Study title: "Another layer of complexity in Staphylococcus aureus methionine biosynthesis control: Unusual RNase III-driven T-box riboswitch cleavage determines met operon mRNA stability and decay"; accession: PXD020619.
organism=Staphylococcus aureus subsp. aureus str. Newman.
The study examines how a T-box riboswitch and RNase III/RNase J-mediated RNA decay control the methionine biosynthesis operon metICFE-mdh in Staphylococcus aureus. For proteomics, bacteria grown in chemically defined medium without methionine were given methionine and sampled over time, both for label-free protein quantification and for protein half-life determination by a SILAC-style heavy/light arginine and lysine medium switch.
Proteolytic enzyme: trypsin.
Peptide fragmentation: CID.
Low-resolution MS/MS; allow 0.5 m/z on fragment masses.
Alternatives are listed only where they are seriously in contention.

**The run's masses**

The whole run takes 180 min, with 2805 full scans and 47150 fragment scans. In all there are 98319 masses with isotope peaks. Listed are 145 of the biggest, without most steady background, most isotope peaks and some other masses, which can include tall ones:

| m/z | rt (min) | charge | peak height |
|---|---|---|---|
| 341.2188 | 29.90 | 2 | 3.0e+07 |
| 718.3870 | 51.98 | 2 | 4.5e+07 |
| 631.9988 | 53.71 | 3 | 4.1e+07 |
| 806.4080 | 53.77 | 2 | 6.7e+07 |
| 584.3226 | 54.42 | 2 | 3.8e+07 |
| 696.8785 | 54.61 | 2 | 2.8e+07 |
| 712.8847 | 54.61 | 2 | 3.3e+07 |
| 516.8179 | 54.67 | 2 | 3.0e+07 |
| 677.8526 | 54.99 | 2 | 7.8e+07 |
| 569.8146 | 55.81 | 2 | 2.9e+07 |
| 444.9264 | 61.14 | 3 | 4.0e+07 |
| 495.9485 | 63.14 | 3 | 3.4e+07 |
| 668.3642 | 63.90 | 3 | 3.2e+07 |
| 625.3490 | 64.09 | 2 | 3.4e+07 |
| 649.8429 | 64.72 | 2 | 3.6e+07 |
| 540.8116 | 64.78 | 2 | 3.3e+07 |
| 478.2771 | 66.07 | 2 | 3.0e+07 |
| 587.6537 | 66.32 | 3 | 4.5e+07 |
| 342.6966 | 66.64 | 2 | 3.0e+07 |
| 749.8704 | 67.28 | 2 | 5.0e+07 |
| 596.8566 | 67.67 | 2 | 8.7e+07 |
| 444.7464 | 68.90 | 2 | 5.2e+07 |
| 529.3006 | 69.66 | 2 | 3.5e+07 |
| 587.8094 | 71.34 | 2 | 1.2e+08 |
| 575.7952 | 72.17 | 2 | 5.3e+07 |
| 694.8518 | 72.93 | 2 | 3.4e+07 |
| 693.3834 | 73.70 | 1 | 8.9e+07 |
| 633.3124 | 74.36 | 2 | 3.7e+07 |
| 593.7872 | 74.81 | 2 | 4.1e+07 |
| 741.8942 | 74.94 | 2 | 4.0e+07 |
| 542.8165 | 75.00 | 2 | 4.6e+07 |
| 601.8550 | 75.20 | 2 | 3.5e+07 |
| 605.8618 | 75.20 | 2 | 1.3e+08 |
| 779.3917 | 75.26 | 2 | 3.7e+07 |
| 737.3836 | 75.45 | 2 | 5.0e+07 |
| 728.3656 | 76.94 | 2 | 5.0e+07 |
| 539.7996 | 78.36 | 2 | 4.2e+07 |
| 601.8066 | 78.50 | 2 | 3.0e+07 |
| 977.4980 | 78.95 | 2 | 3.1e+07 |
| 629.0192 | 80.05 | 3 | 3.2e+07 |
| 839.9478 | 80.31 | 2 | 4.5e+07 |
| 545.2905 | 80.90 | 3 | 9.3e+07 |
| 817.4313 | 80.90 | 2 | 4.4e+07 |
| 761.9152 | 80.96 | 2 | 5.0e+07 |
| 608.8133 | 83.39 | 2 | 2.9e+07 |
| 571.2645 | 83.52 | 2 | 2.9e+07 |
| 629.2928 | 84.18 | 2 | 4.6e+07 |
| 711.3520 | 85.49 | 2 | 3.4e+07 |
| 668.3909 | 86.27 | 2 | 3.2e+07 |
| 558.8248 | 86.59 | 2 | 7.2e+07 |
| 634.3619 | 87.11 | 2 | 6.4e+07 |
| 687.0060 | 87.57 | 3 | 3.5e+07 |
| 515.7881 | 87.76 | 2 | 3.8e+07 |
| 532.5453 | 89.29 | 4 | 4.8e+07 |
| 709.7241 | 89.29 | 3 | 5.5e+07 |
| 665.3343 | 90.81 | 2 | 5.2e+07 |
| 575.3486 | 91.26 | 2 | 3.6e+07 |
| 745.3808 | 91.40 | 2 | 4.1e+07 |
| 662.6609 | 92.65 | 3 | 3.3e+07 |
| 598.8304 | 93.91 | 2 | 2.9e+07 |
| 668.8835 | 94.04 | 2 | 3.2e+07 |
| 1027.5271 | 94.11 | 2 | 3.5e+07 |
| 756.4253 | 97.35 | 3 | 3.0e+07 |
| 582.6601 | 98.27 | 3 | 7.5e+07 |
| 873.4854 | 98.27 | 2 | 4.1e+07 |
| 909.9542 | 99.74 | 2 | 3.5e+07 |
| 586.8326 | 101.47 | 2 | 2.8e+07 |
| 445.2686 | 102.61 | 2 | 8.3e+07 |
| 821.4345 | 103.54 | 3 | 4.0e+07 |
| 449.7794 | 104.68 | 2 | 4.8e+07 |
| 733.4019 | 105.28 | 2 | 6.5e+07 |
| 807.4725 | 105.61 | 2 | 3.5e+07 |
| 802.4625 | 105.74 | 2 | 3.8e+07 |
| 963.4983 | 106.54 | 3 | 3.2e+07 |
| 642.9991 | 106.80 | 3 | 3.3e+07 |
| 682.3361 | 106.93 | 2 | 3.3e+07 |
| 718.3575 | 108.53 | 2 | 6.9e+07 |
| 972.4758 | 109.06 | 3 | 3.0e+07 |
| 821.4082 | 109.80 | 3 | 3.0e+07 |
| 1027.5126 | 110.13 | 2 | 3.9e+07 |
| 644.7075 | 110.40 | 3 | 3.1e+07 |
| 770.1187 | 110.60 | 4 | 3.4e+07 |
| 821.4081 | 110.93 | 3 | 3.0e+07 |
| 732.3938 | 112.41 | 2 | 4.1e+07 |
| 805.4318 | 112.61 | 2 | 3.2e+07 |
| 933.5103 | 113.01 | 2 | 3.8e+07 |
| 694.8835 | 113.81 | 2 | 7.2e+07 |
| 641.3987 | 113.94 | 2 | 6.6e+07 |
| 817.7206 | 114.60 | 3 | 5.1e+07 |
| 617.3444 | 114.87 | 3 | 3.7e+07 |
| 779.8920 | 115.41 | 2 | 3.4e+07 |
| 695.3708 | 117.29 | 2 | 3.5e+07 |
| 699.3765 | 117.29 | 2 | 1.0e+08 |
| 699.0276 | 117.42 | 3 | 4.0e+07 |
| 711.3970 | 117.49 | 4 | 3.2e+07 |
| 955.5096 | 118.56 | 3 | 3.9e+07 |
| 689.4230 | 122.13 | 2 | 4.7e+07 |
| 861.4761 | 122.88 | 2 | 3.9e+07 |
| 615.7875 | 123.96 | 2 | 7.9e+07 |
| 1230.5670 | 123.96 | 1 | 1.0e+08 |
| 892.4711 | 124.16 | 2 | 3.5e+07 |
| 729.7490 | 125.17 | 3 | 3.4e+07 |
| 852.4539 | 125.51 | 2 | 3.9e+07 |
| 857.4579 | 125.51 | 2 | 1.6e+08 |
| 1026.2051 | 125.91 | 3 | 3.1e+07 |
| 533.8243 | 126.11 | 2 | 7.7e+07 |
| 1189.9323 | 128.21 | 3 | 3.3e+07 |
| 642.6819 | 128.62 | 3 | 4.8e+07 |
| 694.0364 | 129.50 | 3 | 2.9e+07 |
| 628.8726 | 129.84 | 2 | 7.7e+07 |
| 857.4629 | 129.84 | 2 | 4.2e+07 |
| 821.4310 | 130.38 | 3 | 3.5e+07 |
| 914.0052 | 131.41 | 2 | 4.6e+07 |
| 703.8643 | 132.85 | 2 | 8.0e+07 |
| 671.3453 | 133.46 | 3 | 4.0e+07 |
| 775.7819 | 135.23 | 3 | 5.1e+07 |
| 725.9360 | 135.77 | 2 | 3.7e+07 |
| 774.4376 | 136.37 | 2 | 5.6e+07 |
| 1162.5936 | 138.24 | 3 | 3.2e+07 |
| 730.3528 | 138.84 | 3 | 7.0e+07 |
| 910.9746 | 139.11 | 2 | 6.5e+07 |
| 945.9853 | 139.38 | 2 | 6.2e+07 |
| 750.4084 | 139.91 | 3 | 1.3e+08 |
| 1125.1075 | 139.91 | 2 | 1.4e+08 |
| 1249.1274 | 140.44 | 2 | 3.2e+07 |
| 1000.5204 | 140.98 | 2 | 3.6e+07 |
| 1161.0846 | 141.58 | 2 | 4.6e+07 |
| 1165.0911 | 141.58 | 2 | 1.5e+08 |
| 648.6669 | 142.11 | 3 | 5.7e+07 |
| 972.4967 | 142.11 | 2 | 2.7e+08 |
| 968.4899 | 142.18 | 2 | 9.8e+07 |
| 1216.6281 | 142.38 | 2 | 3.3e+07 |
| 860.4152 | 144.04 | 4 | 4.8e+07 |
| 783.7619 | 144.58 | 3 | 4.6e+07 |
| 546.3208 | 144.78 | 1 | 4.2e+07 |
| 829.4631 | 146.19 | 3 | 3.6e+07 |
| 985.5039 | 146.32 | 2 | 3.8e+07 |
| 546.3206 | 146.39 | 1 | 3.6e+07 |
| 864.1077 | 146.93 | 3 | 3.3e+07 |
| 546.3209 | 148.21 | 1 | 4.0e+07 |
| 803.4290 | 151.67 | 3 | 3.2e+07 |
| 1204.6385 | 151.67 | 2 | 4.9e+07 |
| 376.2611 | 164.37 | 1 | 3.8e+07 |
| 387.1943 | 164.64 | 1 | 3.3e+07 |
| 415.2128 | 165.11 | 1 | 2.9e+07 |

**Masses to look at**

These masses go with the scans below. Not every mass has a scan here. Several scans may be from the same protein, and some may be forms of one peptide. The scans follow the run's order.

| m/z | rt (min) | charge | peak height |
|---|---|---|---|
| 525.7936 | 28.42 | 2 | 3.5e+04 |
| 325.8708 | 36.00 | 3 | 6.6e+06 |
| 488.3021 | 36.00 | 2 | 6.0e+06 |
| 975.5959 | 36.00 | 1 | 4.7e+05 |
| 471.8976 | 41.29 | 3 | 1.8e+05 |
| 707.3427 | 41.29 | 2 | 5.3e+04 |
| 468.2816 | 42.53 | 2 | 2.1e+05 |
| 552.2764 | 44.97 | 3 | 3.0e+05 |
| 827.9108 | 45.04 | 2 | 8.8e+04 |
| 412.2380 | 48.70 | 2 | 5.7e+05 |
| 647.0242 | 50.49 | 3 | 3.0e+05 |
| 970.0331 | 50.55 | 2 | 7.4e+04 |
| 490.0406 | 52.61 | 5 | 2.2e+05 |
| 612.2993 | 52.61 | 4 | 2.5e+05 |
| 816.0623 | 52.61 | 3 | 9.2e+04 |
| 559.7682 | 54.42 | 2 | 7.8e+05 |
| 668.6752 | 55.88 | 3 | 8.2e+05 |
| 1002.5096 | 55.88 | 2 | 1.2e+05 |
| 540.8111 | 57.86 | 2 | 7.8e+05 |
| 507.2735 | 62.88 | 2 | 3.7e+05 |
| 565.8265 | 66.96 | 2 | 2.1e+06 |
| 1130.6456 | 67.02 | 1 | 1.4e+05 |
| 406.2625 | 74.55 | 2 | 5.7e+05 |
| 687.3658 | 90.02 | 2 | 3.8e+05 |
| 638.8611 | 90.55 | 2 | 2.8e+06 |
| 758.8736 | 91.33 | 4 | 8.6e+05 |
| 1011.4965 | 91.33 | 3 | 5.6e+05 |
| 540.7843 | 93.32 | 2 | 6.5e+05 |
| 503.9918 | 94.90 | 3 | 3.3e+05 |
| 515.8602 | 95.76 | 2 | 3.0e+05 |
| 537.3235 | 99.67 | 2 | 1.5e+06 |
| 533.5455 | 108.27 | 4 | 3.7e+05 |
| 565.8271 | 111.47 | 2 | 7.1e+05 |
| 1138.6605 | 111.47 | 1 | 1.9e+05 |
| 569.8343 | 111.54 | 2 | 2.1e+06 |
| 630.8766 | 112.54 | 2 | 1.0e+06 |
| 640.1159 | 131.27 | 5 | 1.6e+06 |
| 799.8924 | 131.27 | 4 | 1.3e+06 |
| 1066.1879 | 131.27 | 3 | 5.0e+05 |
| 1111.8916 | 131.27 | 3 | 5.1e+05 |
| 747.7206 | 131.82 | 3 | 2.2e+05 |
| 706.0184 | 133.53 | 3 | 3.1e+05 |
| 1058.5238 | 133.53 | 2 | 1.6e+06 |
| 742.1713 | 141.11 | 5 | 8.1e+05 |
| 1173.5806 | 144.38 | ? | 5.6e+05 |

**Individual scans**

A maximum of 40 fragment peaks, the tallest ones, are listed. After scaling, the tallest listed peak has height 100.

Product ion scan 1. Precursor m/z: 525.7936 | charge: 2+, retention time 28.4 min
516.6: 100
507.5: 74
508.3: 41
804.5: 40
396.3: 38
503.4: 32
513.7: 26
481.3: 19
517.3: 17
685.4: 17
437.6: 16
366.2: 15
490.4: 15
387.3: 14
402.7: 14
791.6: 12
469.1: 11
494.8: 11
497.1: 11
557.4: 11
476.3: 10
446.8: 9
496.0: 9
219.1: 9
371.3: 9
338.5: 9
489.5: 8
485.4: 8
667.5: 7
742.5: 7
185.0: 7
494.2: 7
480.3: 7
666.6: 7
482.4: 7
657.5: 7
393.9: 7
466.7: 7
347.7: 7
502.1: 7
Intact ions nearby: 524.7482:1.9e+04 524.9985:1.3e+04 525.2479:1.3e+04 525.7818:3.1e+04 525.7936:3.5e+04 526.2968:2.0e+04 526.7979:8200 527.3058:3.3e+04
Peak labels:
ion	m/z
precursor-H2O++	516.6
y7	804.5
y4	503.4
b6	685.4
y3	366.2
y7++	402.7
y8++	476.3
a2	219.1
b6-H2O	667.5
a6	657.5
y7-H2O++	393.9
Peptide call: VFSTLHPNK[Label:13C(6)15N(2)], probability 95%
Source protein: Alanine racemase (alr, A6QIR5) (or a close relative)

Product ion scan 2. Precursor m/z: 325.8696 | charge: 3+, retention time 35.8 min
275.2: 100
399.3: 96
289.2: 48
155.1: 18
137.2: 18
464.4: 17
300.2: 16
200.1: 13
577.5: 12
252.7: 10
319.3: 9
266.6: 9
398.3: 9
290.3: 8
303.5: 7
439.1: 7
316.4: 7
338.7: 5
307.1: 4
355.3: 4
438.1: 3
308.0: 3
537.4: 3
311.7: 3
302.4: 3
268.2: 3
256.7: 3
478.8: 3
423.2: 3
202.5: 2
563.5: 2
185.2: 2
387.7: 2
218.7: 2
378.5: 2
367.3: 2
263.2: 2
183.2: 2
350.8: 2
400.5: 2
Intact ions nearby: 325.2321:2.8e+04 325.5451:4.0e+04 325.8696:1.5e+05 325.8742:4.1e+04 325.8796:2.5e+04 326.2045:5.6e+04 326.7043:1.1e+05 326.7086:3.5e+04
Peak labels:
ion	m/z
y3	399.3
b5++	289.2
b4	464.4
y2	300.2
y3++	200.1
b5	577.5
y7++	439.1
b6++	338.7
y4++	256.7
y1	185.2
y3 iso1	400.5
Peptide call: VK[Label:13C(6)15N(2)]DIIVDR[Label:13C(6)15N(4)], probability 99%
Source protein: Acyl carrier protein (acpP, A6QGD2)

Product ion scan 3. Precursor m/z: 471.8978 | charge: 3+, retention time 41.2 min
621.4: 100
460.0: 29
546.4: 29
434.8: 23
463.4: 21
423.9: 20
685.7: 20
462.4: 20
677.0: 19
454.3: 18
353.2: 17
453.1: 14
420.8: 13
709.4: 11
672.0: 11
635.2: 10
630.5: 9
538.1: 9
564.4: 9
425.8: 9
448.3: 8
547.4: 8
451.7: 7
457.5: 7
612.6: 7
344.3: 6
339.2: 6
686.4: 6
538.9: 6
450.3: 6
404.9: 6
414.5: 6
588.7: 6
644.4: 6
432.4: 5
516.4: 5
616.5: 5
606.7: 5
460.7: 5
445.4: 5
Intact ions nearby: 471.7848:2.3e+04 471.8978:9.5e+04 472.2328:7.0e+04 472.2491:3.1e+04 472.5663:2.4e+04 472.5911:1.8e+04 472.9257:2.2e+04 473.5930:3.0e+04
Peak labels:
ion	m/z
b12-H2O++	621.4
y4	546.4
b9++	434.8
y6++ or y11+++	423.9
b8++	353.2
y12+++	453.1
b12+++	420.8
y5	709.4
y11++	635.2
b12++	630.5
b9-H2O++	425.8
y4 iso1	547.4
b4	339.2
Peptide call: GSGHGTAHYPFFK[Label:13C(6)15N(2)], probability 99%
Source protein: Uncharacterized protein (NWMN_0191, A0A0H3K6H8)

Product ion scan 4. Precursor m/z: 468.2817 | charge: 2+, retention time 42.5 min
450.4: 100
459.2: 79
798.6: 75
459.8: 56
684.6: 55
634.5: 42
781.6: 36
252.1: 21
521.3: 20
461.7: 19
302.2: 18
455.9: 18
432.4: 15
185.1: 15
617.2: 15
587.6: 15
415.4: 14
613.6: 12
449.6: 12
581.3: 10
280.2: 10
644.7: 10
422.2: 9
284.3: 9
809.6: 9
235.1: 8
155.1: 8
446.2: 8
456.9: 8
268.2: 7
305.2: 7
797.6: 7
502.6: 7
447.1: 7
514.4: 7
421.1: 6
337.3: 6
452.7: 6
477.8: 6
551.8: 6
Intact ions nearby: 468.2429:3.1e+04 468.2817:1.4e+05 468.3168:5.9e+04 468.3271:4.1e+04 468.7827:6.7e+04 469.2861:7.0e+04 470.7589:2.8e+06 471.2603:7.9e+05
Peak labels:
ion	m/z
precursor-H2O++	459.2
y7	798.6
y6	684.6
b6	634.5
b7	781.6
b2	252.1
b5	521.3
y2	302.2
y3	415.4
y5	613.6
b4	422.2
y2-H2O	284.3
b2-NH3	235.1
y1	155.1
b3-H2O	305.2
y4	514.4
Peptide call: HNAVVLFK[Label:13C(6)15N(2)], probability 99%
Source protein: a variant or close relative of Uncharacterized protein (NWMN_0191, A0A0H3K6H8)

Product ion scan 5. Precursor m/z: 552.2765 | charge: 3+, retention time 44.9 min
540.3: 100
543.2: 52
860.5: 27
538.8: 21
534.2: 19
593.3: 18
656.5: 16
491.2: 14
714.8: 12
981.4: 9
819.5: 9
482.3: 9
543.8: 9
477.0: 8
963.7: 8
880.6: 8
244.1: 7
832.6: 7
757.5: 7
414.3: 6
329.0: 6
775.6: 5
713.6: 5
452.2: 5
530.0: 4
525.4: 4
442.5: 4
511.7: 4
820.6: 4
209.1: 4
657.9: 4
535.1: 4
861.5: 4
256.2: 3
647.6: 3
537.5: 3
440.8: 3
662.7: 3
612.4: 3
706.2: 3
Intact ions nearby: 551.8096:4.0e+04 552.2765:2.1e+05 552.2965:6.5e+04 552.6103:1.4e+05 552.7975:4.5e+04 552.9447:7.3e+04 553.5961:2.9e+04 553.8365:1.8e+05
Peak labels:
ion	m/z
y5	543.2
y10++	593.3
y6	656.5
b9-H2O++	491.2
y13++	714.8
b9-H2O	981.4
y13+++	477.0
b8-H2O	880.6
y7	757.5
y4	414.3
y6++	329.0
y5-H2O	525.4
y9++	511.7
b2-H2O	209.1
y11++	657.9
b8-H2O++	440.8
b11-H2O++	612.4
Peptide call: EPGGEYK[Label:13C(6)15N(2)]ETIETGTK[Label:13C(6)15N(2)], probability 99%
Source protein: Dihydroorotase (pyrC, P65905)

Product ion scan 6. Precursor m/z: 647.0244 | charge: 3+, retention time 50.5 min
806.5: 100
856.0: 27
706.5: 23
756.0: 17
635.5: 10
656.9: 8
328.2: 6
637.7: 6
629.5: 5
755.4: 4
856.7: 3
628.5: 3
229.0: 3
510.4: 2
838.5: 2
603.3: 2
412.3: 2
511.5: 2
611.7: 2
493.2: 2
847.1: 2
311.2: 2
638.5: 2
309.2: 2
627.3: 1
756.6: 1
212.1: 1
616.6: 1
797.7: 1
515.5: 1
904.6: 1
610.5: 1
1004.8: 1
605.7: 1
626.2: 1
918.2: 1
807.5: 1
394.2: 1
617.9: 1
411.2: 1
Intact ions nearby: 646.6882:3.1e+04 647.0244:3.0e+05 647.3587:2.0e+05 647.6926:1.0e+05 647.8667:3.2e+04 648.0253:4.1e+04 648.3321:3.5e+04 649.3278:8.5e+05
Peak labels:
ion	m/z
y15++	806.5
y13++ or b7-H2O	706.5
y14++	756.0
y12++	656.9
b3	328.2
b2	229.0
b5-H2O	510.4
b8	838.5
Peptide call: NNVTVVPNSNINK[Label:13C(6)15N(2)]VEPGK[Label:13C(6)15N(2)], probability 99%
Source protein: Type II NADH:quinone oxidoreductase (NWMN_0809, A0A0H3K7R5)

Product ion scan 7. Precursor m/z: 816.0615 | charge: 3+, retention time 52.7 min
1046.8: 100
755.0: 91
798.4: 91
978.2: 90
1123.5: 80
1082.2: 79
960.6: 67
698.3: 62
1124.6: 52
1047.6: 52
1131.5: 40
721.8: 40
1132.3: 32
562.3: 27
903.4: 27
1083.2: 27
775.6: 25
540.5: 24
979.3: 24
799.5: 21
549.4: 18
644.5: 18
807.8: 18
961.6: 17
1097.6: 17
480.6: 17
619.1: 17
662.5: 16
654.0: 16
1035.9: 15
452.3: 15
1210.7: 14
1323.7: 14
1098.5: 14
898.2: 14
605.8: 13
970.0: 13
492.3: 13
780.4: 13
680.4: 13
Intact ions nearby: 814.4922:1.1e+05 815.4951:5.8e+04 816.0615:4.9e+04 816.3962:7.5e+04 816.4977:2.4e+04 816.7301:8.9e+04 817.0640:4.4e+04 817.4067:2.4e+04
Peak labels:
ion	m/z
y18++	1046.8
y20+++ or b21+++	755.0
y17++	978.2
y10	1123.5
y19++	1082.2
y9	960.6
y18+++	698.3
y10 iso1	1124.6
y20++ or b21++	1131.5
y19+++	721.8
y10++	562.3
y8	903.4
y6	775.6
b10++	549.4
y5	644.5
y9 iso1	961.6
b10	1097.6
y11++	619.1
b12++	662.5
y8++	452.3
b11	1210.7
b12	1323.7
b10 iso1	1098.5
y16++	898.2
b11++	605.8
b5	492.3
Peptide call: AIVAHC[Carbamidomethyl]EDNSLIYGGAMHEGK[Label:13C(6)15N(2)]R[Label:13C(6)15N(4)], probability 99%
Source protein: Dihydroorotase (pyrC, P65905)

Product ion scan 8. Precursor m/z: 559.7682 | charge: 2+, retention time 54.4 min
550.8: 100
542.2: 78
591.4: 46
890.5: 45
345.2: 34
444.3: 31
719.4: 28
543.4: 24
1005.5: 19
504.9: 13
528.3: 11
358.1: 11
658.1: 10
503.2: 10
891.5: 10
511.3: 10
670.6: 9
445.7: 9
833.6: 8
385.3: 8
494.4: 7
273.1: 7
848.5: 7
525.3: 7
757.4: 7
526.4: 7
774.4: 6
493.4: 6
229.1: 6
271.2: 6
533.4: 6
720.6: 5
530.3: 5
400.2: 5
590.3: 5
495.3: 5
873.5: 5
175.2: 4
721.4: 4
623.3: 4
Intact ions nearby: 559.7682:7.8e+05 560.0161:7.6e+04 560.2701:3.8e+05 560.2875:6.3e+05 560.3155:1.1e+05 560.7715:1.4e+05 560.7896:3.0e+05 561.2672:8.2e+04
Peak labels:
ion	m/z
precursor-H2O++	550.8
y4	591.4
y7	890.5
y2	345.2
y3	444.3
y5	719.4
y8	1005.5
b5	528.3
y8++	503.2
y7 iso1	891.5
b5-NH3	511.3
y7++	445.7
y6	833.6
y8-H2O++	494.4
b7-NH3	757.4
b7	774.4
b2	229.1
y5 iso1	720.6
b4	400.2
y7-NH3	873.5
Peptide call: IDGNQFVC[Carbamidomethyl]R[Label:13C(6)15N(4)], probability 99%
Source protein: Uncharacterized protein (NWMN_0191, A0A0H3K6H8)

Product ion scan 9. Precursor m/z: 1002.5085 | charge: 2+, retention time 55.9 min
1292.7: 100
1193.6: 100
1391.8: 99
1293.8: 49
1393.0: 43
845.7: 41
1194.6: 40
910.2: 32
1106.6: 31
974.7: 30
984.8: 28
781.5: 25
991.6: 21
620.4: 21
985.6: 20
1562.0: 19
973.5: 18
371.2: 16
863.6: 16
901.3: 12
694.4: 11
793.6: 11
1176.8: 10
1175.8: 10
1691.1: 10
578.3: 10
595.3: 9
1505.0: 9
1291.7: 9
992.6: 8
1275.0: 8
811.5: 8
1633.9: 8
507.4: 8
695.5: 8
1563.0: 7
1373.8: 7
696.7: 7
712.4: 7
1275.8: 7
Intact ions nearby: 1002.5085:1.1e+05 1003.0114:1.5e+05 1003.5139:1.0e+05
Peak labels:
ion	m/z
y11	1292.7
y10	1193.6
y12	1391.8
y11 iso1	1293.8
y12 iso1	1393.0
y16++	845.7
y10 iso1	1194.6
y17++	910.2
y9	1106.6
y14++	781.5
y8	991.6
y5	620.4
y14	1562.0
y8-H2O	973.5
y3	371.2
y7	863.6
b8-H2O	694.4
b9-H2O	793.6
b17	1691.1
b7-H2O	595.3
y13	1505.0
y8 iso1	992.6
b9	811.5
b16	1633.9
y4	507.4
y14 iso1	1563.0
y12-H2O	1373.8
b8	712.4
Peptide call: GQEGAGIVVSDQNELK[Label:13C(6)15N(2)]GER[Label:13C(6)15N(4)], probability 99%
Source protein: Amidophosphoribosyltransferase (purF, P65831)

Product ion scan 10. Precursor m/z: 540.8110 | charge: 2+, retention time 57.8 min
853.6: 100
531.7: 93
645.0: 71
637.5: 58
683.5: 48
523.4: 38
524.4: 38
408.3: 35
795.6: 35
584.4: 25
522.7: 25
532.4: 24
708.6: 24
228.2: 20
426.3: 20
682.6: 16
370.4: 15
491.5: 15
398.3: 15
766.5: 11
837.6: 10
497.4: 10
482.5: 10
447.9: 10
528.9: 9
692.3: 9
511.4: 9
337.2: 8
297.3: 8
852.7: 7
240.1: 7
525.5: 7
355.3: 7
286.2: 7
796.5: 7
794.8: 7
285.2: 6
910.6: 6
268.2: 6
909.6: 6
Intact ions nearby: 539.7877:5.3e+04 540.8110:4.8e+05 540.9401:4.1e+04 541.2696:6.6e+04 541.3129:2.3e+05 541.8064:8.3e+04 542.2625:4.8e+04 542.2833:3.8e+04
Peak labels:
ion	m/z
y9	853.6
precursor-H2O++	531.7
y7	683.5
y6	584.4
b2	228.2
a4	370.4
y10++	491.5
b4	398.3
b5	497.4
y10-H2O++	482.5
b3	285.2
b3-NH3	268.2
b10-NH3	909.6
Peptide call: VQGIVGSLGDK[Label:13C(6)15N(2)], probability 99%
Source protein: Type II NADH:quinone oxidoreductase (NWMN_0809, A0A0H3K7R5)

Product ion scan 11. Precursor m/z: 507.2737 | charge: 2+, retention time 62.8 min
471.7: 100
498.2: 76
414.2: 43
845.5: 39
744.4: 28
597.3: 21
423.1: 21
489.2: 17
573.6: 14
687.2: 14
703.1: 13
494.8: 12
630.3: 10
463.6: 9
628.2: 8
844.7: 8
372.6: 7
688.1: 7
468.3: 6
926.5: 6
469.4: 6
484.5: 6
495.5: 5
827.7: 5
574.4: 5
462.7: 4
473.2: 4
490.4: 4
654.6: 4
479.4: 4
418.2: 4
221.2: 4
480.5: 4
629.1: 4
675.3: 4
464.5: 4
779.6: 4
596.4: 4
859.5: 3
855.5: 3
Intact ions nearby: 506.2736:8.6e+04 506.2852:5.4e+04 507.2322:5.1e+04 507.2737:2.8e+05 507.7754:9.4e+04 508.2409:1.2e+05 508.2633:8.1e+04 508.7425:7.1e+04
Peak labels:
ion	m/z
y8++	471.7
precursor-H2O++	498.2
y7-H2O++	414.2
y7	845.5
y6	744.4
y5	597.3
y7++	423.1
y4	468.3
b6	675.3
b8	859.5
Peptide call: APTFEEALK[Label:13C(6)15N(2)], probability 99%
Source protein: Amidophosphoribosyltransferase (purF, P65831)

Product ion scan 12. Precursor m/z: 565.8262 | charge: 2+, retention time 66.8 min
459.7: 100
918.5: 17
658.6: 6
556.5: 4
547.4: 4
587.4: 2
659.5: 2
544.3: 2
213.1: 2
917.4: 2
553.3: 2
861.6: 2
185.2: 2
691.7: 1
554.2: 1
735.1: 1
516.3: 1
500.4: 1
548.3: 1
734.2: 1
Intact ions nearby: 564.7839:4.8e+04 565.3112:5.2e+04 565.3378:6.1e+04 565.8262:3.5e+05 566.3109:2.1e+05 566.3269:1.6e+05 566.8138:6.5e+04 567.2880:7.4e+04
Peak labels:
ion	m/z
y8++	459.7
y8	918.5
y5	587.4
b5	544.3
y4	500.4
Peptide call: VLPYASITTR[Label:13C(6)15N(4)], probability 99%
Source protein: Dihydroorotase (pyrC, P65905)

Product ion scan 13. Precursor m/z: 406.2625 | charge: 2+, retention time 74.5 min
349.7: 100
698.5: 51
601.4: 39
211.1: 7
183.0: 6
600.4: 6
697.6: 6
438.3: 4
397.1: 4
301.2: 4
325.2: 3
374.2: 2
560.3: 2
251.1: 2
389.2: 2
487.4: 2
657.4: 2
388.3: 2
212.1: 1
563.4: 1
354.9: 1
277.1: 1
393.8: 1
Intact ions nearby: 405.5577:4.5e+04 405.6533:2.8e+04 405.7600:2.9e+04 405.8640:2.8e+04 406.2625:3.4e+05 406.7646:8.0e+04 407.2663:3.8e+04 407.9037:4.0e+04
Peak labels:
ion	m/z
y6++	349.7
y6	698.5
y5	601.4
b2	211.1
a2	183.0
b5	600.4
y4	438.3
y5++	301.2
y3	325.2
b3	374.2
b6	657.4
Peptide call: LPYLLGK[Label:13C(6)15N(2)], probability 99%
Source protein: Uncharacterized protein (NWMN_0191, A0A0H3K6H8)

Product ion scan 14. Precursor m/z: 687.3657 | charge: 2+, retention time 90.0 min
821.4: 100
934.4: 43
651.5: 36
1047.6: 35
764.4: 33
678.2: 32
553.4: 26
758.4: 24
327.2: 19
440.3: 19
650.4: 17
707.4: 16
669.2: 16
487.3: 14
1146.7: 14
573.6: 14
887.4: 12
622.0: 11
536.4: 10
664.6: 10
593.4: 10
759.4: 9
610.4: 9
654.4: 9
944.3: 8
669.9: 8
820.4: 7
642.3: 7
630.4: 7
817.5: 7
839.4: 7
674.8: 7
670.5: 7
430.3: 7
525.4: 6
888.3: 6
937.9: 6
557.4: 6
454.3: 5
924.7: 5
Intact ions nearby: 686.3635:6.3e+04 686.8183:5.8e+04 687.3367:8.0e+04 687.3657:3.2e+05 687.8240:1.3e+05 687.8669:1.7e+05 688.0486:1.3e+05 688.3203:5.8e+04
Peak labels:
ion	m/z
y8	821.4
y9	934.4
y10	1047.6
y7	764.4
precursor-H2O++	678.2
b5	553.4
b3	327.2
b4	440.3
y5 or b7-NH3	650.4
y6	707.4
y4	487.3
y11	1146.7
b9	887.4
b5-NH3	536.4
b6-NH3	593.4
b6	610.4
y12++	630.4
y3	430.3
a5	525.4
b9 iso1	888.3
Peptide call: NLVLLGGGYGNMR[Label:13C(6)15N(4)], probability 99%
Source protein: Type II NADH:quinone oxidoreductase (NWMN_0809, A0A0H3K7R5)

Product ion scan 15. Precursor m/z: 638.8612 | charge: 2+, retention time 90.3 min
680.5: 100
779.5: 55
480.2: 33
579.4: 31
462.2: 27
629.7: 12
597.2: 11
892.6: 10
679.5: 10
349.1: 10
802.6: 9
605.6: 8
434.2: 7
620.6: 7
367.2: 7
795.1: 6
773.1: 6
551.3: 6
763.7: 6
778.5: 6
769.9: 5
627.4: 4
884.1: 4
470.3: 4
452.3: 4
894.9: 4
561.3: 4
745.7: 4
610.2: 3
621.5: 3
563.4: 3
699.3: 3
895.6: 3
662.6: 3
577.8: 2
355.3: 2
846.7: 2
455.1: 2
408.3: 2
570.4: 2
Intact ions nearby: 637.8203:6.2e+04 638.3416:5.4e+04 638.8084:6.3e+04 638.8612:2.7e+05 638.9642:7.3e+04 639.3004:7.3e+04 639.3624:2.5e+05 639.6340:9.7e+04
Peak labels:
ion	m/z
y6	680.5
b5-H2O	579.4
y8++ or b8++	462.2
precursor-H2O++	629.7
b5	597.2
y4	470.3
y4-H2O	452.3
Peptide call: K[Label:13C(6)15N(2)]M[Oxidation]AELLPDTVK[Label:13C(6)15N(2)], probability 80%; or another sequence or form, probability 20%
Source protein: P-type Cu(+) transporter (G6Y24_02320, A0A6M1XM49), if the peptide is right

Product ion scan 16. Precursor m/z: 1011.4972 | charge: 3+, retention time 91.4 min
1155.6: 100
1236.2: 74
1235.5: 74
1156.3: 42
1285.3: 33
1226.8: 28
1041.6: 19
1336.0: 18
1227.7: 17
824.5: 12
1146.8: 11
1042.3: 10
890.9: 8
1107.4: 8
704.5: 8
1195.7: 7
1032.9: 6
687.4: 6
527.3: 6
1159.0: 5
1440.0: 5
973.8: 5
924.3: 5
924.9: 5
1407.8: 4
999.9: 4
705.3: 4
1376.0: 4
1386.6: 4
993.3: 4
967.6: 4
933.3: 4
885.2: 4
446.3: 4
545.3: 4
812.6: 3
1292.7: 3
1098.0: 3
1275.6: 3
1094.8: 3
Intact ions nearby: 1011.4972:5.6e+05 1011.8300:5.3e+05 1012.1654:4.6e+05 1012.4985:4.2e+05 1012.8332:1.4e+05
Peak labels:
ion	m/z
y20++	1155.6
y21++	1235.5
y22++	1285.3
y21-H2O++	1226.8
y18++	1041.6
y23++	1336.0
y21+++	824.5
y20-H2O++	1146.8
y23+++	890.9
y19++	1107.4
y12++	704.5
y10	1195.7
b26++	1440.0
y25+++	973.8
y12	1407.8
b25++	1376.0
y17++	993.3
b5-H2O	446.3
b6-H2O	545.3
y11-H2O	1292.7
Peptide call: GGFTTVC[Carbamidomethyl]PMPNTR[Label:13C(6)15N(4)]PVPDSVEHFEALQK[Label:13C(6)15N(2)], probability 99%
Source protein: Dihydroorotase (pyrC, P65905)

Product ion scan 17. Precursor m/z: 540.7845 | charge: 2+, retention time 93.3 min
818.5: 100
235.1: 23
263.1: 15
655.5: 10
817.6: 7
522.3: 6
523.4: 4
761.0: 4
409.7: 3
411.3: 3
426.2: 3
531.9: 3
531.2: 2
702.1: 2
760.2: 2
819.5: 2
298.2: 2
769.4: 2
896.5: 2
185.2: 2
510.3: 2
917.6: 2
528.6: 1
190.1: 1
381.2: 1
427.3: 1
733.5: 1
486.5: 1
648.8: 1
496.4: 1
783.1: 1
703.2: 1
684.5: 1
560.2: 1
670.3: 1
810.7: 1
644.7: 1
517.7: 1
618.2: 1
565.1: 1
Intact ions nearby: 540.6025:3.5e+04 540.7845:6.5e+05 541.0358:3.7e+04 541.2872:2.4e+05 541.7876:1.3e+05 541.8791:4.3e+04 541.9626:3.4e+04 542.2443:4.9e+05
Peak labels:
ion	m/z
y6	818.5
a2	235.1
b2	263.1
y5	655.5
y4-H2O	522.3
y6++	409.7
y3	411.3
b3	426.2
precursor-H2O++	531.9
y6 iso1	819.5
Peptide call: YVYDELLR[Label:13C(6)15N(4)], probability 99%
Source protein: a variant or close relative of Uncharacterized protein (NWMN_0191, A0A0H3K6H8)

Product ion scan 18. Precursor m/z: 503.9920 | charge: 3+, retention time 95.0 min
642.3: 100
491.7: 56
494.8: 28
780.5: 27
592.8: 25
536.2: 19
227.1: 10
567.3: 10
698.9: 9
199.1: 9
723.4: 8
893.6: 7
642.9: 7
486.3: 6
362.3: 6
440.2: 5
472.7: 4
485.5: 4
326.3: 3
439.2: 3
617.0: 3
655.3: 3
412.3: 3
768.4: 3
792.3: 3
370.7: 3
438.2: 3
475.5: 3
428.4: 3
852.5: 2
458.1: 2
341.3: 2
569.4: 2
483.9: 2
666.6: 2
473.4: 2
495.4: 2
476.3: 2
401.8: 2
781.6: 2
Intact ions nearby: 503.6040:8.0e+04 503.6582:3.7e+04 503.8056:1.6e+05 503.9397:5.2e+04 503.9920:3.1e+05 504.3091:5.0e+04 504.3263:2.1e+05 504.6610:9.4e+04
Peak labels:
ion	m/z
y12++	642.3
y11++	592.8
y10++	536.2
b2	227.1
a6	567.3
y13++	698.9
a2	199.1
b3	326.3
b4	439.2
y8++	458.1
Peptide call: ILVLGVLPAK[Label:13C(6)15N(2)]DIDK[Label:13C(6)15N(2)], probability 85%; or another sequence or form, probability 15%
Source protein: Alanine racemase (alr, A6QIR5) (or a close relative)

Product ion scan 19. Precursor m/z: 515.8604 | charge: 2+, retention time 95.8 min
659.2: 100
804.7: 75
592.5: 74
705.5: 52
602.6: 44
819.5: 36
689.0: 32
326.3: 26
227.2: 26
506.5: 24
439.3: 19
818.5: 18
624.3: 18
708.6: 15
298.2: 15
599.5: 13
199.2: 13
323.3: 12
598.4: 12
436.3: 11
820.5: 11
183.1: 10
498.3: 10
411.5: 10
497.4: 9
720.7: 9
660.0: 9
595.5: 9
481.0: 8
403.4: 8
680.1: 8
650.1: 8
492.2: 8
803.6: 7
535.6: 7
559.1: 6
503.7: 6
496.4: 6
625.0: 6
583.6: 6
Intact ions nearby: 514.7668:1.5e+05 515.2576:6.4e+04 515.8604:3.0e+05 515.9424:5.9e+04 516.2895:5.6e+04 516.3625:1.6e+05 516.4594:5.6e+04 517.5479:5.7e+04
Against scan 18, the neutral mass is about 479.25 Da lighter. The peaks in common include that scan's b2, b3 and b4.
Peak labels:
ion	m/z
y8	804.7
y6	592.5
y7	705.5
b3	326.3
b2	227.2
b4	439.3
b7	708.6
a3	298.2
a2	199.2
y3	323.3
y4	436.3
a4	411.5
b6	595.5
y5	535.6
b5	496.4
Peptide call: ILVLGVLPAK[Label:13C(6)15N(2)], probability 99%
Source protein: Alanine racemase (alr, A6QIR5) (or a close relative)

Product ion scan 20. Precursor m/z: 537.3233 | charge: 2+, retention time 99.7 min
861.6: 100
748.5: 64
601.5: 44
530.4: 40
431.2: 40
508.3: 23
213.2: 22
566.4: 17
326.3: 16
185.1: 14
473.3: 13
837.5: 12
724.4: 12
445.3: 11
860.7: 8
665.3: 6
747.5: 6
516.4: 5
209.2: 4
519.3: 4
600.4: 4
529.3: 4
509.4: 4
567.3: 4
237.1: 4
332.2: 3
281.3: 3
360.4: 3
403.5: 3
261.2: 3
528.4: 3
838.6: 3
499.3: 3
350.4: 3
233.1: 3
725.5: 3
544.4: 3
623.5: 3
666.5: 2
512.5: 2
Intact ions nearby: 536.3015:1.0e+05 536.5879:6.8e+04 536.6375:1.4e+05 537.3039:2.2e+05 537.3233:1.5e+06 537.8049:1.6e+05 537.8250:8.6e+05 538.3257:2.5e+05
Peak labels:
ion	m/z
y7	861.6
y6	748.5
y5	601.5
y4	530.4
y7++	431.2
b2	213.2
b3	326.3
y1	185.1
b4	473.3
b7-H2O	724.4
a4	445.3
a5	516.4
y2	332.2
precursor-H2O++	528.4
b7-H2O iso1	725.5
b5	544.4
b6-H2O	623.5
Peptide call: VILFAPTFR[Label:13C(6)15N(4)], probability 99%
Source protein: Uncharacterized protein (NWMN_0191, A0A0H3K6H8)

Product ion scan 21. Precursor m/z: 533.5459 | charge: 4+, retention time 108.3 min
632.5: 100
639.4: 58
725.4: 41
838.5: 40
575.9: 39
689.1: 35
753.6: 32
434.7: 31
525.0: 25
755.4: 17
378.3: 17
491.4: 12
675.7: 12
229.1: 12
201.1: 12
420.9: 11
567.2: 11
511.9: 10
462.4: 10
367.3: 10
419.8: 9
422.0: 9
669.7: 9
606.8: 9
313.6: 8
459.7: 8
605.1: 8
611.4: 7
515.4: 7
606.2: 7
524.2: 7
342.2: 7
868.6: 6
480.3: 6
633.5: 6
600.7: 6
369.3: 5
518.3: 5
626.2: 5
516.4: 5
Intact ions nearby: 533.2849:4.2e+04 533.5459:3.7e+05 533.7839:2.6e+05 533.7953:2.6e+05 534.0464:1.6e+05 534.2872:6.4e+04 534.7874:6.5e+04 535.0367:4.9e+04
Peak labels:
ion	m/z
y11++	632.5
y10++	575.9
y12++	689.1
y13++	753.6
b7++	434.7
b6	755.4
b6++	378.3
b8++	491.4
y9++	511.9
y8++	462.4
y16+++	606.8
b5++	313.6
y12+++	459.7
b10++	605.1
b7	868.6
b4-H2O	480.3
b5	626.2
Peptide call: FR[Label:13C(6)15N(4)]PSQEIIQVWHAVGAFK[Label:13C(6)15N(2)], probability 99%
Source protein: a variant or close relative of Uncharacterized protein (NWMN_0191, A0A0H3K6H8)

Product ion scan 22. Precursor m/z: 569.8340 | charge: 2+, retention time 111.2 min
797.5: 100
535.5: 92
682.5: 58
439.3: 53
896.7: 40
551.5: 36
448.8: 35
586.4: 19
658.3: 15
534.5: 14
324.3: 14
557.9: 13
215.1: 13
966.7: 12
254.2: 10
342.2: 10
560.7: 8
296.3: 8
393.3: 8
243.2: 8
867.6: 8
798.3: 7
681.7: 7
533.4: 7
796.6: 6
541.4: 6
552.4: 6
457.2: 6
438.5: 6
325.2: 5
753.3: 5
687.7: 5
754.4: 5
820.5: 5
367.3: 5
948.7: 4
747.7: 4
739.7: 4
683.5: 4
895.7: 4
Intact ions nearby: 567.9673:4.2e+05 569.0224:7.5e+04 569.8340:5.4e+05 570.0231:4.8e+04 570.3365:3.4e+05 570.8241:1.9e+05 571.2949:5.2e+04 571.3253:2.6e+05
Peak labels:
ion	m/z
y7	797.5
y5	535.5
y6	682.5
b4-H2O	439.3
y8	896.7
y8++	448.8
b5-H2O	586.4
b3-H2O	324.3
a2	215.1
b9-H2O	966.7
y2	254.2
b3 or y6++	342.2
precursor-H2O++	560.7
b2	243.2
b8-H2O	867.6
b4	457.2
y4	438.5
y3	367.3
Peptide call: ELVDFPALVK[Label:13C(6)15N(2)], probability 99%
Source protein: Dihydroorotase (pyrC, P65905)

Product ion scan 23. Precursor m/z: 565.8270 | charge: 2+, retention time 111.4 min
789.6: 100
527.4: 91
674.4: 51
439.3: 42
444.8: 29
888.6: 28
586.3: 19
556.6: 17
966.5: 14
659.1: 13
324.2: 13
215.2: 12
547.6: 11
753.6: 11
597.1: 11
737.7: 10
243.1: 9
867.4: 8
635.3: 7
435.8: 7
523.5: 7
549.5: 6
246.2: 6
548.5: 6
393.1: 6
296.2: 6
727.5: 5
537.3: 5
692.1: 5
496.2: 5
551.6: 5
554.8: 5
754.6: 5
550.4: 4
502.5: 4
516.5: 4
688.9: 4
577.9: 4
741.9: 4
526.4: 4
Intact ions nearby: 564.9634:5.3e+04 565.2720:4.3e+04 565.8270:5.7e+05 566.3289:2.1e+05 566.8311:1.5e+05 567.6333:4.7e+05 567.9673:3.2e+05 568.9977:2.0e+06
Relative to scan 22, this peptide measures about 8.01 Da lighter. Shared peaks include that scan's b2. Moved by the same mass: scan 22's y2 to 246.2, y5 to 527.4, y6 to 674.4, y7 to 789.6, y8 to 888.6.
Peak labels:
ion	m/z
y7	789.6
y5	527.4
y6	674.4
b4-H2O	439.3
y8++	444.8
y8	888.6
b5-H2O	586.3
b9-H2O	966.5
b3-H2O	324.2
a2	215.2
b2	243.1
b8-H2O	867.4
y2	246.2
Peptide call: ELVDFPALVK, probability 99%
Source protein: Dihydroorotase (pyrC, P65905)

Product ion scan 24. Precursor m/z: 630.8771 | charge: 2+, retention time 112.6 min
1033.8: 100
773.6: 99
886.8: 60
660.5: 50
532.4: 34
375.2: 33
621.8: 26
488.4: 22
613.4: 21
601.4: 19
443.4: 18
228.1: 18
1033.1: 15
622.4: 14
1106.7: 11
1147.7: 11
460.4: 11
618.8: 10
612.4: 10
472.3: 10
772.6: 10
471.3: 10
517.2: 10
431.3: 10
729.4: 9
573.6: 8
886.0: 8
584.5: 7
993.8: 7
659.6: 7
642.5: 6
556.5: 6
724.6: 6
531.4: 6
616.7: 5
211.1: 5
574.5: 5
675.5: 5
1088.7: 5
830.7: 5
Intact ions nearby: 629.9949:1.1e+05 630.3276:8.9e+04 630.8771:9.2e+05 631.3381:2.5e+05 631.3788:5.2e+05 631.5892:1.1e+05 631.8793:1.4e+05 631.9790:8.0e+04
Peak labels:
ion	m/z
y8	1033.8
y6	773.6
y7	886.8
y5	660.5
y4	532.4
b3	375.2
precursor-H2O++	621.8
b4	488.4
b5	601.4
b2	228.1
b9	1106.7
y9	1147.7
a4	460.4
b4-NH3	471.3
y8++	517.2
y3	431.3
b6	729.4
a5	573.6
b5-NH3	584.5
b8	993.8
y5-H2O	642.5
b2-NH3	211.1
b9-H2O	1088.7
b7	830.7
Peptide call: INFLLQTYLK[Label:13C(6)15N(2)], probability 99%
Source protein: Uncharacterized protein (NWMN_0191, A0A0H3K6H8)

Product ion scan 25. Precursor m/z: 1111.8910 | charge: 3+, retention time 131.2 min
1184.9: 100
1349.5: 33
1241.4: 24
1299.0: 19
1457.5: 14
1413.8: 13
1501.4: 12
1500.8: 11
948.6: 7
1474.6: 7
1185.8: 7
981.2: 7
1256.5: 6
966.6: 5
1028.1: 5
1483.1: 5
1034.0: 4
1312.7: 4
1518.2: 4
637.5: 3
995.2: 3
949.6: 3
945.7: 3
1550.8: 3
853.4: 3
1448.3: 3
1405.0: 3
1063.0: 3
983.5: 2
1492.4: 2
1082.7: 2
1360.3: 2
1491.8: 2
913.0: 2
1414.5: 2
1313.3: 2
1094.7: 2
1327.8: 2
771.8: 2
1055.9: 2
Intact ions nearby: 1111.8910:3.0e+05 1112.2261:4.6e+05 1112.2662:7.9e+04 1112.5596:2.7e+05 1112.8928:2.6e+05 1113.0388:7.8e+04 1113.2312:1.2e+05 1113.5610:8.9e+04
Peak labels:
ion	m/z
y21++	1184.9
y24++	1349.5
y22++	1241.4
y23++	1299.0
y26++	1457.5
y25++	1413.8
y27++	1500.8
y18++	981.2
b9	966.6
y28+++	1034.0
b6	637.5
y17++	945.7
b8	853.4
y19++	1063.0
Peptide call: AYVSSETDIPFYAEAFGIR[Label:13C(6)15N(4)]EENVVPTGVPR[Label:13C(6)15N(4)], probability 90%
Source protein: a variant or close relative of Uncharacterized protein (NWMN_0191, A0A0H3K6H8)

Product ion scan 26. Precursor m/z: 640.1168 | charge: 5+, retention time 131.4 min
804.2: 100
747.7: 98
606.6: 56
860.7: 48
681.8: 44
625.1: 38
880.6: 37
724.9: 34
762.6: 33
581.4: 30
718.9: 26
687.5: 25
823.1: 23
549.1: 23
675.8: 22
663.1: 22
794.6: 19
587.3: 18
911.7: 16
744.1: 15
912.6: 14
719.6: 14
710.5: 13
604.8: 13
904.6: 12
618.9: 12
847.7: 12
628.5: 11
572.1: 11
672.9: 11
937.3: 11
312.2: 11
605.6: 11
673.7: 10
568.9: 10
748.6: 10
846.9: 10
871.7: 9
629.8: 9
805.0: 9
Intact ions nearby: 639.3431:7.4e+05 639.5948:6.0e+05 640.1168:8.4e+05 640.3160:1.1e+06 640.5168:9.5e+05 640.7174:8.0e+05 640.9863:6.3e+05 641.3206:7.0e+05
Peak labels:
ion	m/z
b11++	606.6
y19+++	681.8
y17+++	625.1
y16++	880.6
y20+++	724.9
y21+++	762.6
y12++	687.5
y15++	823.1
y15+++	549.1
y14++	794.6
y13++	744.1
y17++	937.3
y11++	629.8
Peptide call: STEDR[Label:13C(6)15N(4)]EALLEGLLDGTIDC[Carbamidomethyl]IATDHAPHAR[Label:13C(6)15N(4)], probability 90%
Source protein: Dihydroorotase (pyrC, P65905)

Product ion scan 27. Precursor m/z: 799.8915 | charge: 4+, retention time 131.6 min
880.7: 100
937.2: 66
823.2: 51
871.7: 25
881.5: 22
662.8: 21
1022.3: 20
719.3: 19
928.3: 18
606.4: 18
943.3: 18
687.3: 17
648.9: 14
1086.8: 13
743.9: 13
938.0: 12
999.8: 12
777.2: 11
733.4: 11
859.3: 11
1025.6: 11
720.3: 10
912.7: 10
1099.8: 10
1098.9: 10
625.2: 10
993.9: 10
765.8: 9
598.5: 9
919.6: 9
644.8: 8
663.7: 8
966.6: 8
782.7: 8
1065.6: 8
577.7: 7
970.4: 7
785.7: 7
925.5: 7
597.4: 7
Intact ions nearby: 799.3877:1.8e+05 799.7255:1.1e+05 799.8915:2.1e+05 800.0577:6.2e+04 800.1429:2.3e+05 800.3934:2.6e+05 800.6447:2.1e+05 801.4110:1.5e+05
Same neutral mass as scan 26, in a different charge state and at about the same time. Recurring here: scan 26's y15++, y16++ and y17++.
Peak labels:
ion	m/z
y16++	880.7
y17++	937.2
y15++	823.2
y19++	1022.3
y20++	1086.8
b14++	777.2
b9	1025.6
b8 or b17++	912.7
y10	1098.9
y18++	993.9
b7-NH3	782.7
b18++	970.4
y14-H2O++	785.7
Peptide call: STEDR[Label:13C(6)15N(4)]EALLEGLLDGTIDC[Carbamidomethyl]IATDHAPHAR[Label:13C(6)15N(4)], probability 90%
Source protein: Dihydroorotase (pyrC, P65905)

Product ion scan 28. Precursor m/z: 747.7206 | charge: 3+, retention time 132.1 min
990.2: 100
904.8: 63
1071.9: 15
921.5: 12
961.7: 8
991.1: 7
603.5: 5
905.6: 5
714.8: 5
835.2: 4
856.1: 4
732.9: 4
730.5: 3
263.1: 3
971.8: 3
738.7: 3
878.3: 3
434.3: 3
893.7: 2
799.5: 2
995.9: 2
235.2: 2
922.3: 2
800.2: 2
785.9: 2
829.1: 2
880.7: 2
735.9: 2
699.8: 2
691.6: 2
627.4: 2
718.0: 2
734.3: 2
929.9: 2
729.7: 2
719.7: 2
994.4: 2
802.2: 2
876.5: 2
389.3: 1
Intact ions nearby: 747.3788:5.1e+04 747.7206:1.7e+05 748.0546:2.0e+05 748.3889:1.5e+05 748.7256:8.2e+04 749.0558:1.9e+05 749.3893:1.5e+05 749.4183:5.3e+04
Peak labels:
ion	m/z
y18++	990.2
y16++	904.8
y19++	1071.9
y19+++	714.8
y15++	856.1
b2	263.1
b4	434.3
b16++	893.7
y14++	799.5
a2	235.2
Peptide call: VYGNPILTMVEGEVK[Label:13C(6)15N(2)]FEGDK[Label:13C(6)15N(2)], probability 90%
Source protein: Dihydroorotase (pyrC, P65905)

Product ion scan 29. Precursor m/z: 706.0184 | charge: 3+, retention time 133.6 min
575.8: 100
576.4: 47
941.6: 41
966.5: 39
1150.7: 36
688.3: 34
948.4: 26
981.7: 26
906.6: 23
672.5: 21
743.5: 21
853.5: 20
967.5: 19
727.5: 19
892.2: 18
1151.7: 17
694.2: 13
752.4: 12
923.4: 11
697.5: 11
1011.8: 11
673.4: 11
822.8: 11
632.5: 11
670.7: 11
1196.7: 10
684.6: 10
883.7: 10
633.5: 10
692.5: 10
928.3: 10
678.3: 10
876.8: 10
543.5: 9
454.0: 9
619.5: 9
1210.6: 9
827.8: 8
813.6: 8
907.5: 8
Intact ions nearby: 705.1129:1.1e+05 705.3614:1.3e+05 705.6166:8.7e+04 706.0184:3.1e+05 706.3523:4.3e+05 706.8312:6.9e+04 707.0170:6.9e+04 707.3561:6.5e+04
Peak labels:
ion	m/z
y10++	575.8
y17++	941.6
b9	966.5
y10	1150.7
b18++	981.7
y8	906.6
y6	672.5
y7	743.5
b8	853.5
b9 iso1	967.5
y16++	892.2
y10 iso1	1151.7
y6 iso1	673.4
b15++	822.8
y11++	632.5
y5	543.5
y8++	454.0
b11	1210.6
y8 iso1	907.5
Peptide call: AYVSSETDIPFYAEAFGIK[Label:13C(6)15N(2)], probability 90%
Source protein: Uncharacterized protein (NWMN_0191, A0A0H3K6H8)

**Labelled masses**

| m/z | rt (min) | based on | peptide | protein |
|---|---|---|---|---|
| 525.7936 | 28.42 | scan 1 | VFSTLHPNK[Label:13C(6)15N(2)] | alr (or a close relative) |
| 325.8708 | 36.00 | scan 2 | VK[Label:13C(6)15N(2)]DIIVDR[Label:13C(6)15N(4)] | acpP |
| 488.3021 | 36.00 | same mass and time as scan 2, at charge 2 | VK[Label:13C(6)15N(2)]DIIVDR[Label:13C(6)15N(4)] | acpP |
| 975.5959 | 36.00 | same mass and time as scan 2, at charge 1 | VK[Label:13C(6)15N(2)]DIIVDR[Label:13C(6)15N(4)] | acpP |
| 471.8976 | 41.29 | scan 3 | GSGHGTAHYPFFK[Label:13C(6)15N(2)] | Uncharacterized protein (A0A0H3K6H8) |
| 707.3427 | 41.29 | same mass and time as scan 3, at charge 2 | GSGHGTAHYPFFK[Label:13C(6)15N(2)] | Uncharacterized protein (A0A0H3K6H8) |
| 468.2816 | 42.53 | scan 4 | HNAVVLFK[Label:13C(6)15N(2)] | a variant or close relative of Uncharacterized protein (A0A0H3K6H8) |
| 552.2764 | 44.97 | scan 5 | EPGGEYK[Label:13C(6)15N(2)]ETIETGTK[Label:13C(6)15N(2)] | pyrC |
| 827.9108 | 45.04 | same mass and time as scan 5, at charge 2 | EPGGEYK[Label:13C(6)15N(2)]ETIETGTK[Label:13C(6)15N(2)] | pyrC |
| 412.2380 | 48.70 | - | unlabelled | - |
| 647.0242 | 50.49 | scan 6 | NNVTVVPNSNINK[Label:13C(6)15N(2)]VEPGK[Label:13C(6)15N(2)] | Type II NADH:quinone oxidoreductase (A0A0H3K7R5) |
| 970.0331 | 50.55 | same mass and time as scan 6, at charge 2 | NNVTVVPNSNINK[Label:13C(6)15N(2)]VEPGK[Label:13C(6)15N(2)] | Type II NADH:quinone oxidoreductase (A0A0H3K7R5) |
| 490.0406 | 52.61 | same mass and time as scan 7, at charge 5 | AIVAHC[Carbamidomethyl]EDNSLIYGGAMHEGK[Label:13C(6)15N(2)]R[Label:13C(6)15N(4)] | pyrC |
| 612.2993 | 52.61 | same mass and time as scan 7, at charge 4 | AIVAHC[Carbamidomethyl]EDNSLIYGGAMHEGK[Label:13C(6)15N(2)]R[Label:13C(6)15N(4)] | pyrC |
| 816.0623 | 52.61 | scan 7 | AIVAHC[Carbamidomethyl]EDNSLIYGGAMHEGK[Label:13C(6)15N(2)]R[Label:13C(6)15N(4)] | pyrC |
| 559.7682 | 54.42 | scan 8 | IDGNQFVC[Carbamidomethyl]R[Label:13C(6)15N(4)] | Uncharacterized protein (A0A0H3K6H8) |
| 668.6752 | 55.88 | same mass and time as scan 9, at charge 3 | GQEGAGIVVSDQNELK[Label:13C(6)15N(2)]GER[Label:13C(6)15N(4)] | purF |
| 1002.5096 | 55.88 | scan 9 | GQEGAGIVVSDQNELK[Label:13C(6)15N(2)]GER[Label:13C(6)15N(4)] | purF |
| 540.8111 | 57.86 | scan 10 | VQGIVGSLGDK[Label:13C(6)15N(2)] | Type II NADH:quinone oxidoreductase (A0A0H3K7R5) |
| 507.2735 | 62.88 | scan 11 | APTFEEALK[Label:13C(6)15N(2)] | purF |
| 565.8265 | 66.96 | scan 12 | VLPYASITTR[Label:13C(6)15N(4)] | pyrC |
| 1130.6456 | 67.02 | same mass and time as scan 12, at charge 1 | VLPYASITTR[Label:13C(6)15N(4)] | pyrC |
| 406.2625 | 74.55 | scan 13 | LPYLLGK[Label:13C(6)15N(2)] | Uncharacterized protein (A0A0H3K6H8) |
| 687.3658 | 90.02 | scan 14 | NLVLLGGGYGNMR[Label:13C(6)15N(4)] | Type II NADH:quinone oxidoreductase (A0A0H3K7R5) |
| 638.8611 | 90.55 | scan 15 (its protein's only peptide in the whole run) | K[Label:13C(6)15N(2)]M[Oxidation]AELLPDTVK[Label:13C(6)15N(2)] (uncertain) | P-type Cu(+) transporter (A0A6M1XM49), if the peptide is right (rests on one peptide) |
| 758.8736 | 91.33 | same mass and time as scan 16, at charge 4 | GGFTTVC[Carbamidomethyl]PMPNTR[Label:13C(6)15N(4)]PVPDSVEHFEALQK[Label:13C(6)15N(2)] | pyrC |
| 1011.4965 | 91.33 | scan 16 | GGFTTVC[Carbamidomethyl]PMPNTR[Label:13C(6)15N(4)]PVPDSVEHFEALQK[Label:13C(6)15N(2)] | pyrC |
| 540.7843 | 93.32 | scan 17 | YVYDELLR[Label:13C(6)15N(4)] | a variant or close relative of Uncharacterized protein (A0A0H3K6H8) |
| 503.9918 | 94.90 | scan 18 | ILVLGVLPAK[Label:13C(6)15N(2)]DIDK[Label:13C(6)15N(2)] | alr (or a close relative) |
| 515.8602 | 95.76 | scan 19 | ILVLGVLPAK[Label:13C(6)15N(2)] | alr (or a close relative) |
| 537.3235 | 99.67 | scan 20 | VILFAPTFR[Label:13C(6)15N(4)] | Uncharacterized protein (A0A0H3K6H8) |
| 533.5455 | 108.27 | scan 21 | FR[Label:13C(6)15N(4)]PSQEIIQVWHAVGAFK[Label:13C(6)15N(2)] | a variant or close relative of Uncharacterized protein (A0A0H3K6H8) |
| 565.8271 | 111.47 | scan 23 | ELVDFPALVK | pyrC |
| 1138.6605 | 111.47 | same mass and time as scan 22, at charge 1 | ELVDFPALVK[Label:13C(6)15N(2)] | pyrC |
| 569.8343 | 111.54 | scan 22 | ELVDFPALVK[Label:13C(6)15N(2)] | pyrC |
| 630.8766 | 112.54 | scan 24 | INFLLQTYLK[Label:13C(6)15N(2)] | Uncharacterized protein (A0A0H3K6H8) |
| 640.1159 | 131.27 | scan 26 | STEDR[Label:13C(6)15N(4)]EALLEGLLDGTIDC[Carbamidomethyl]IATDHAPHAR[Label:13C(6)15N(4)] | pyrC |
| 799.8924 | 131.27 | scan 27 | STEDR[Label:13C(6)15N(4)]EALLEGLLDGTIDC[Carbamidomethyl]IATDHAPHAR[Label:13C(6)15N(4)] | pyrC |
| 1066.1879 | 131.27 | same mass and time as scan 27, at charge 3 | STEDR[Label:13C(6)15N(4)]EALLEGLLDGTIDC[Carbamidomethyl]IATDHAPHAR[Label:13C(6)15N(4)] | pyrC |
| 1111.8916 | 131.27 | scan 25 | AYVSSETDIPFYAEAFGIR[Label:13C(6)15N(4)]EENVVPTGVPR[Label:13C(6)15N(4)] | a variant or close relative of Uncharacterized protein (A0A0H3K6H8) |
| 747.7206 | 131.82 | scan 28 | VYGNPILTMVEGEVK[Label:13C(6)15N(2)]FEGDK[Label:13C(6)15N(2)] | pyrC |
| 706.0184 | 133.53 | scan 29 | AYVSSETDIPFYAEAFGIK[Label:13C(6)15N(2)] | Uncharacterized protein (A0A0H3K6H8) |
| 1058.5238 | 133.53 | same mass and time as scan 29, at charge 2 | AYVSSETDIPFYAEAFGIK[Label:13C(6)15N(2)] | Uncharacterized protein (A0A0H3K6H8) |
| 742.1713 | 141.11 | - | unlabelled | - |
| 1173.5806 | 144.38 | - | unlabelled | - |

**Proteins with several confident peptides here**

- Scans 1, 18 and 19: 3 peptides of Alanine racemase (alr, A6QIR5). These scans cover residues 24-32 and 82-95 of its 382 residues. Each could also come from a close relative.
- Scans 3, 4, 8, 13, 17, 20, 21, 24, 25 and 29: 10 peptides of Uncharacterized protein (NWMN_0191, A0A0H3K6H8) or of its close relatives.
- Scans 5, 7, 12, 16, 22, 23, 26, 27 and 28: 7 peptides of Dihydroorotase (pyrC, P65905). These scans cover residues 63-77, 82-108, 118-127, 132-141, 173-194, 281-309 and 405-424 of its 424 residues.
- Scans 6, 10 and 14: 3 peptides of Type II NADH:quinone oxidoreductase (NWMN_0809, A0A0H3K7R5). These scans cover residues 3-15, 196-213 and 312-322 of its 354 residues.
- Scans 9 and 11: 2 peptides of Amidophosphoribosyltransferase (purF, P65831). These scans cover residues 37-55 and 150-158 of its 494 residues.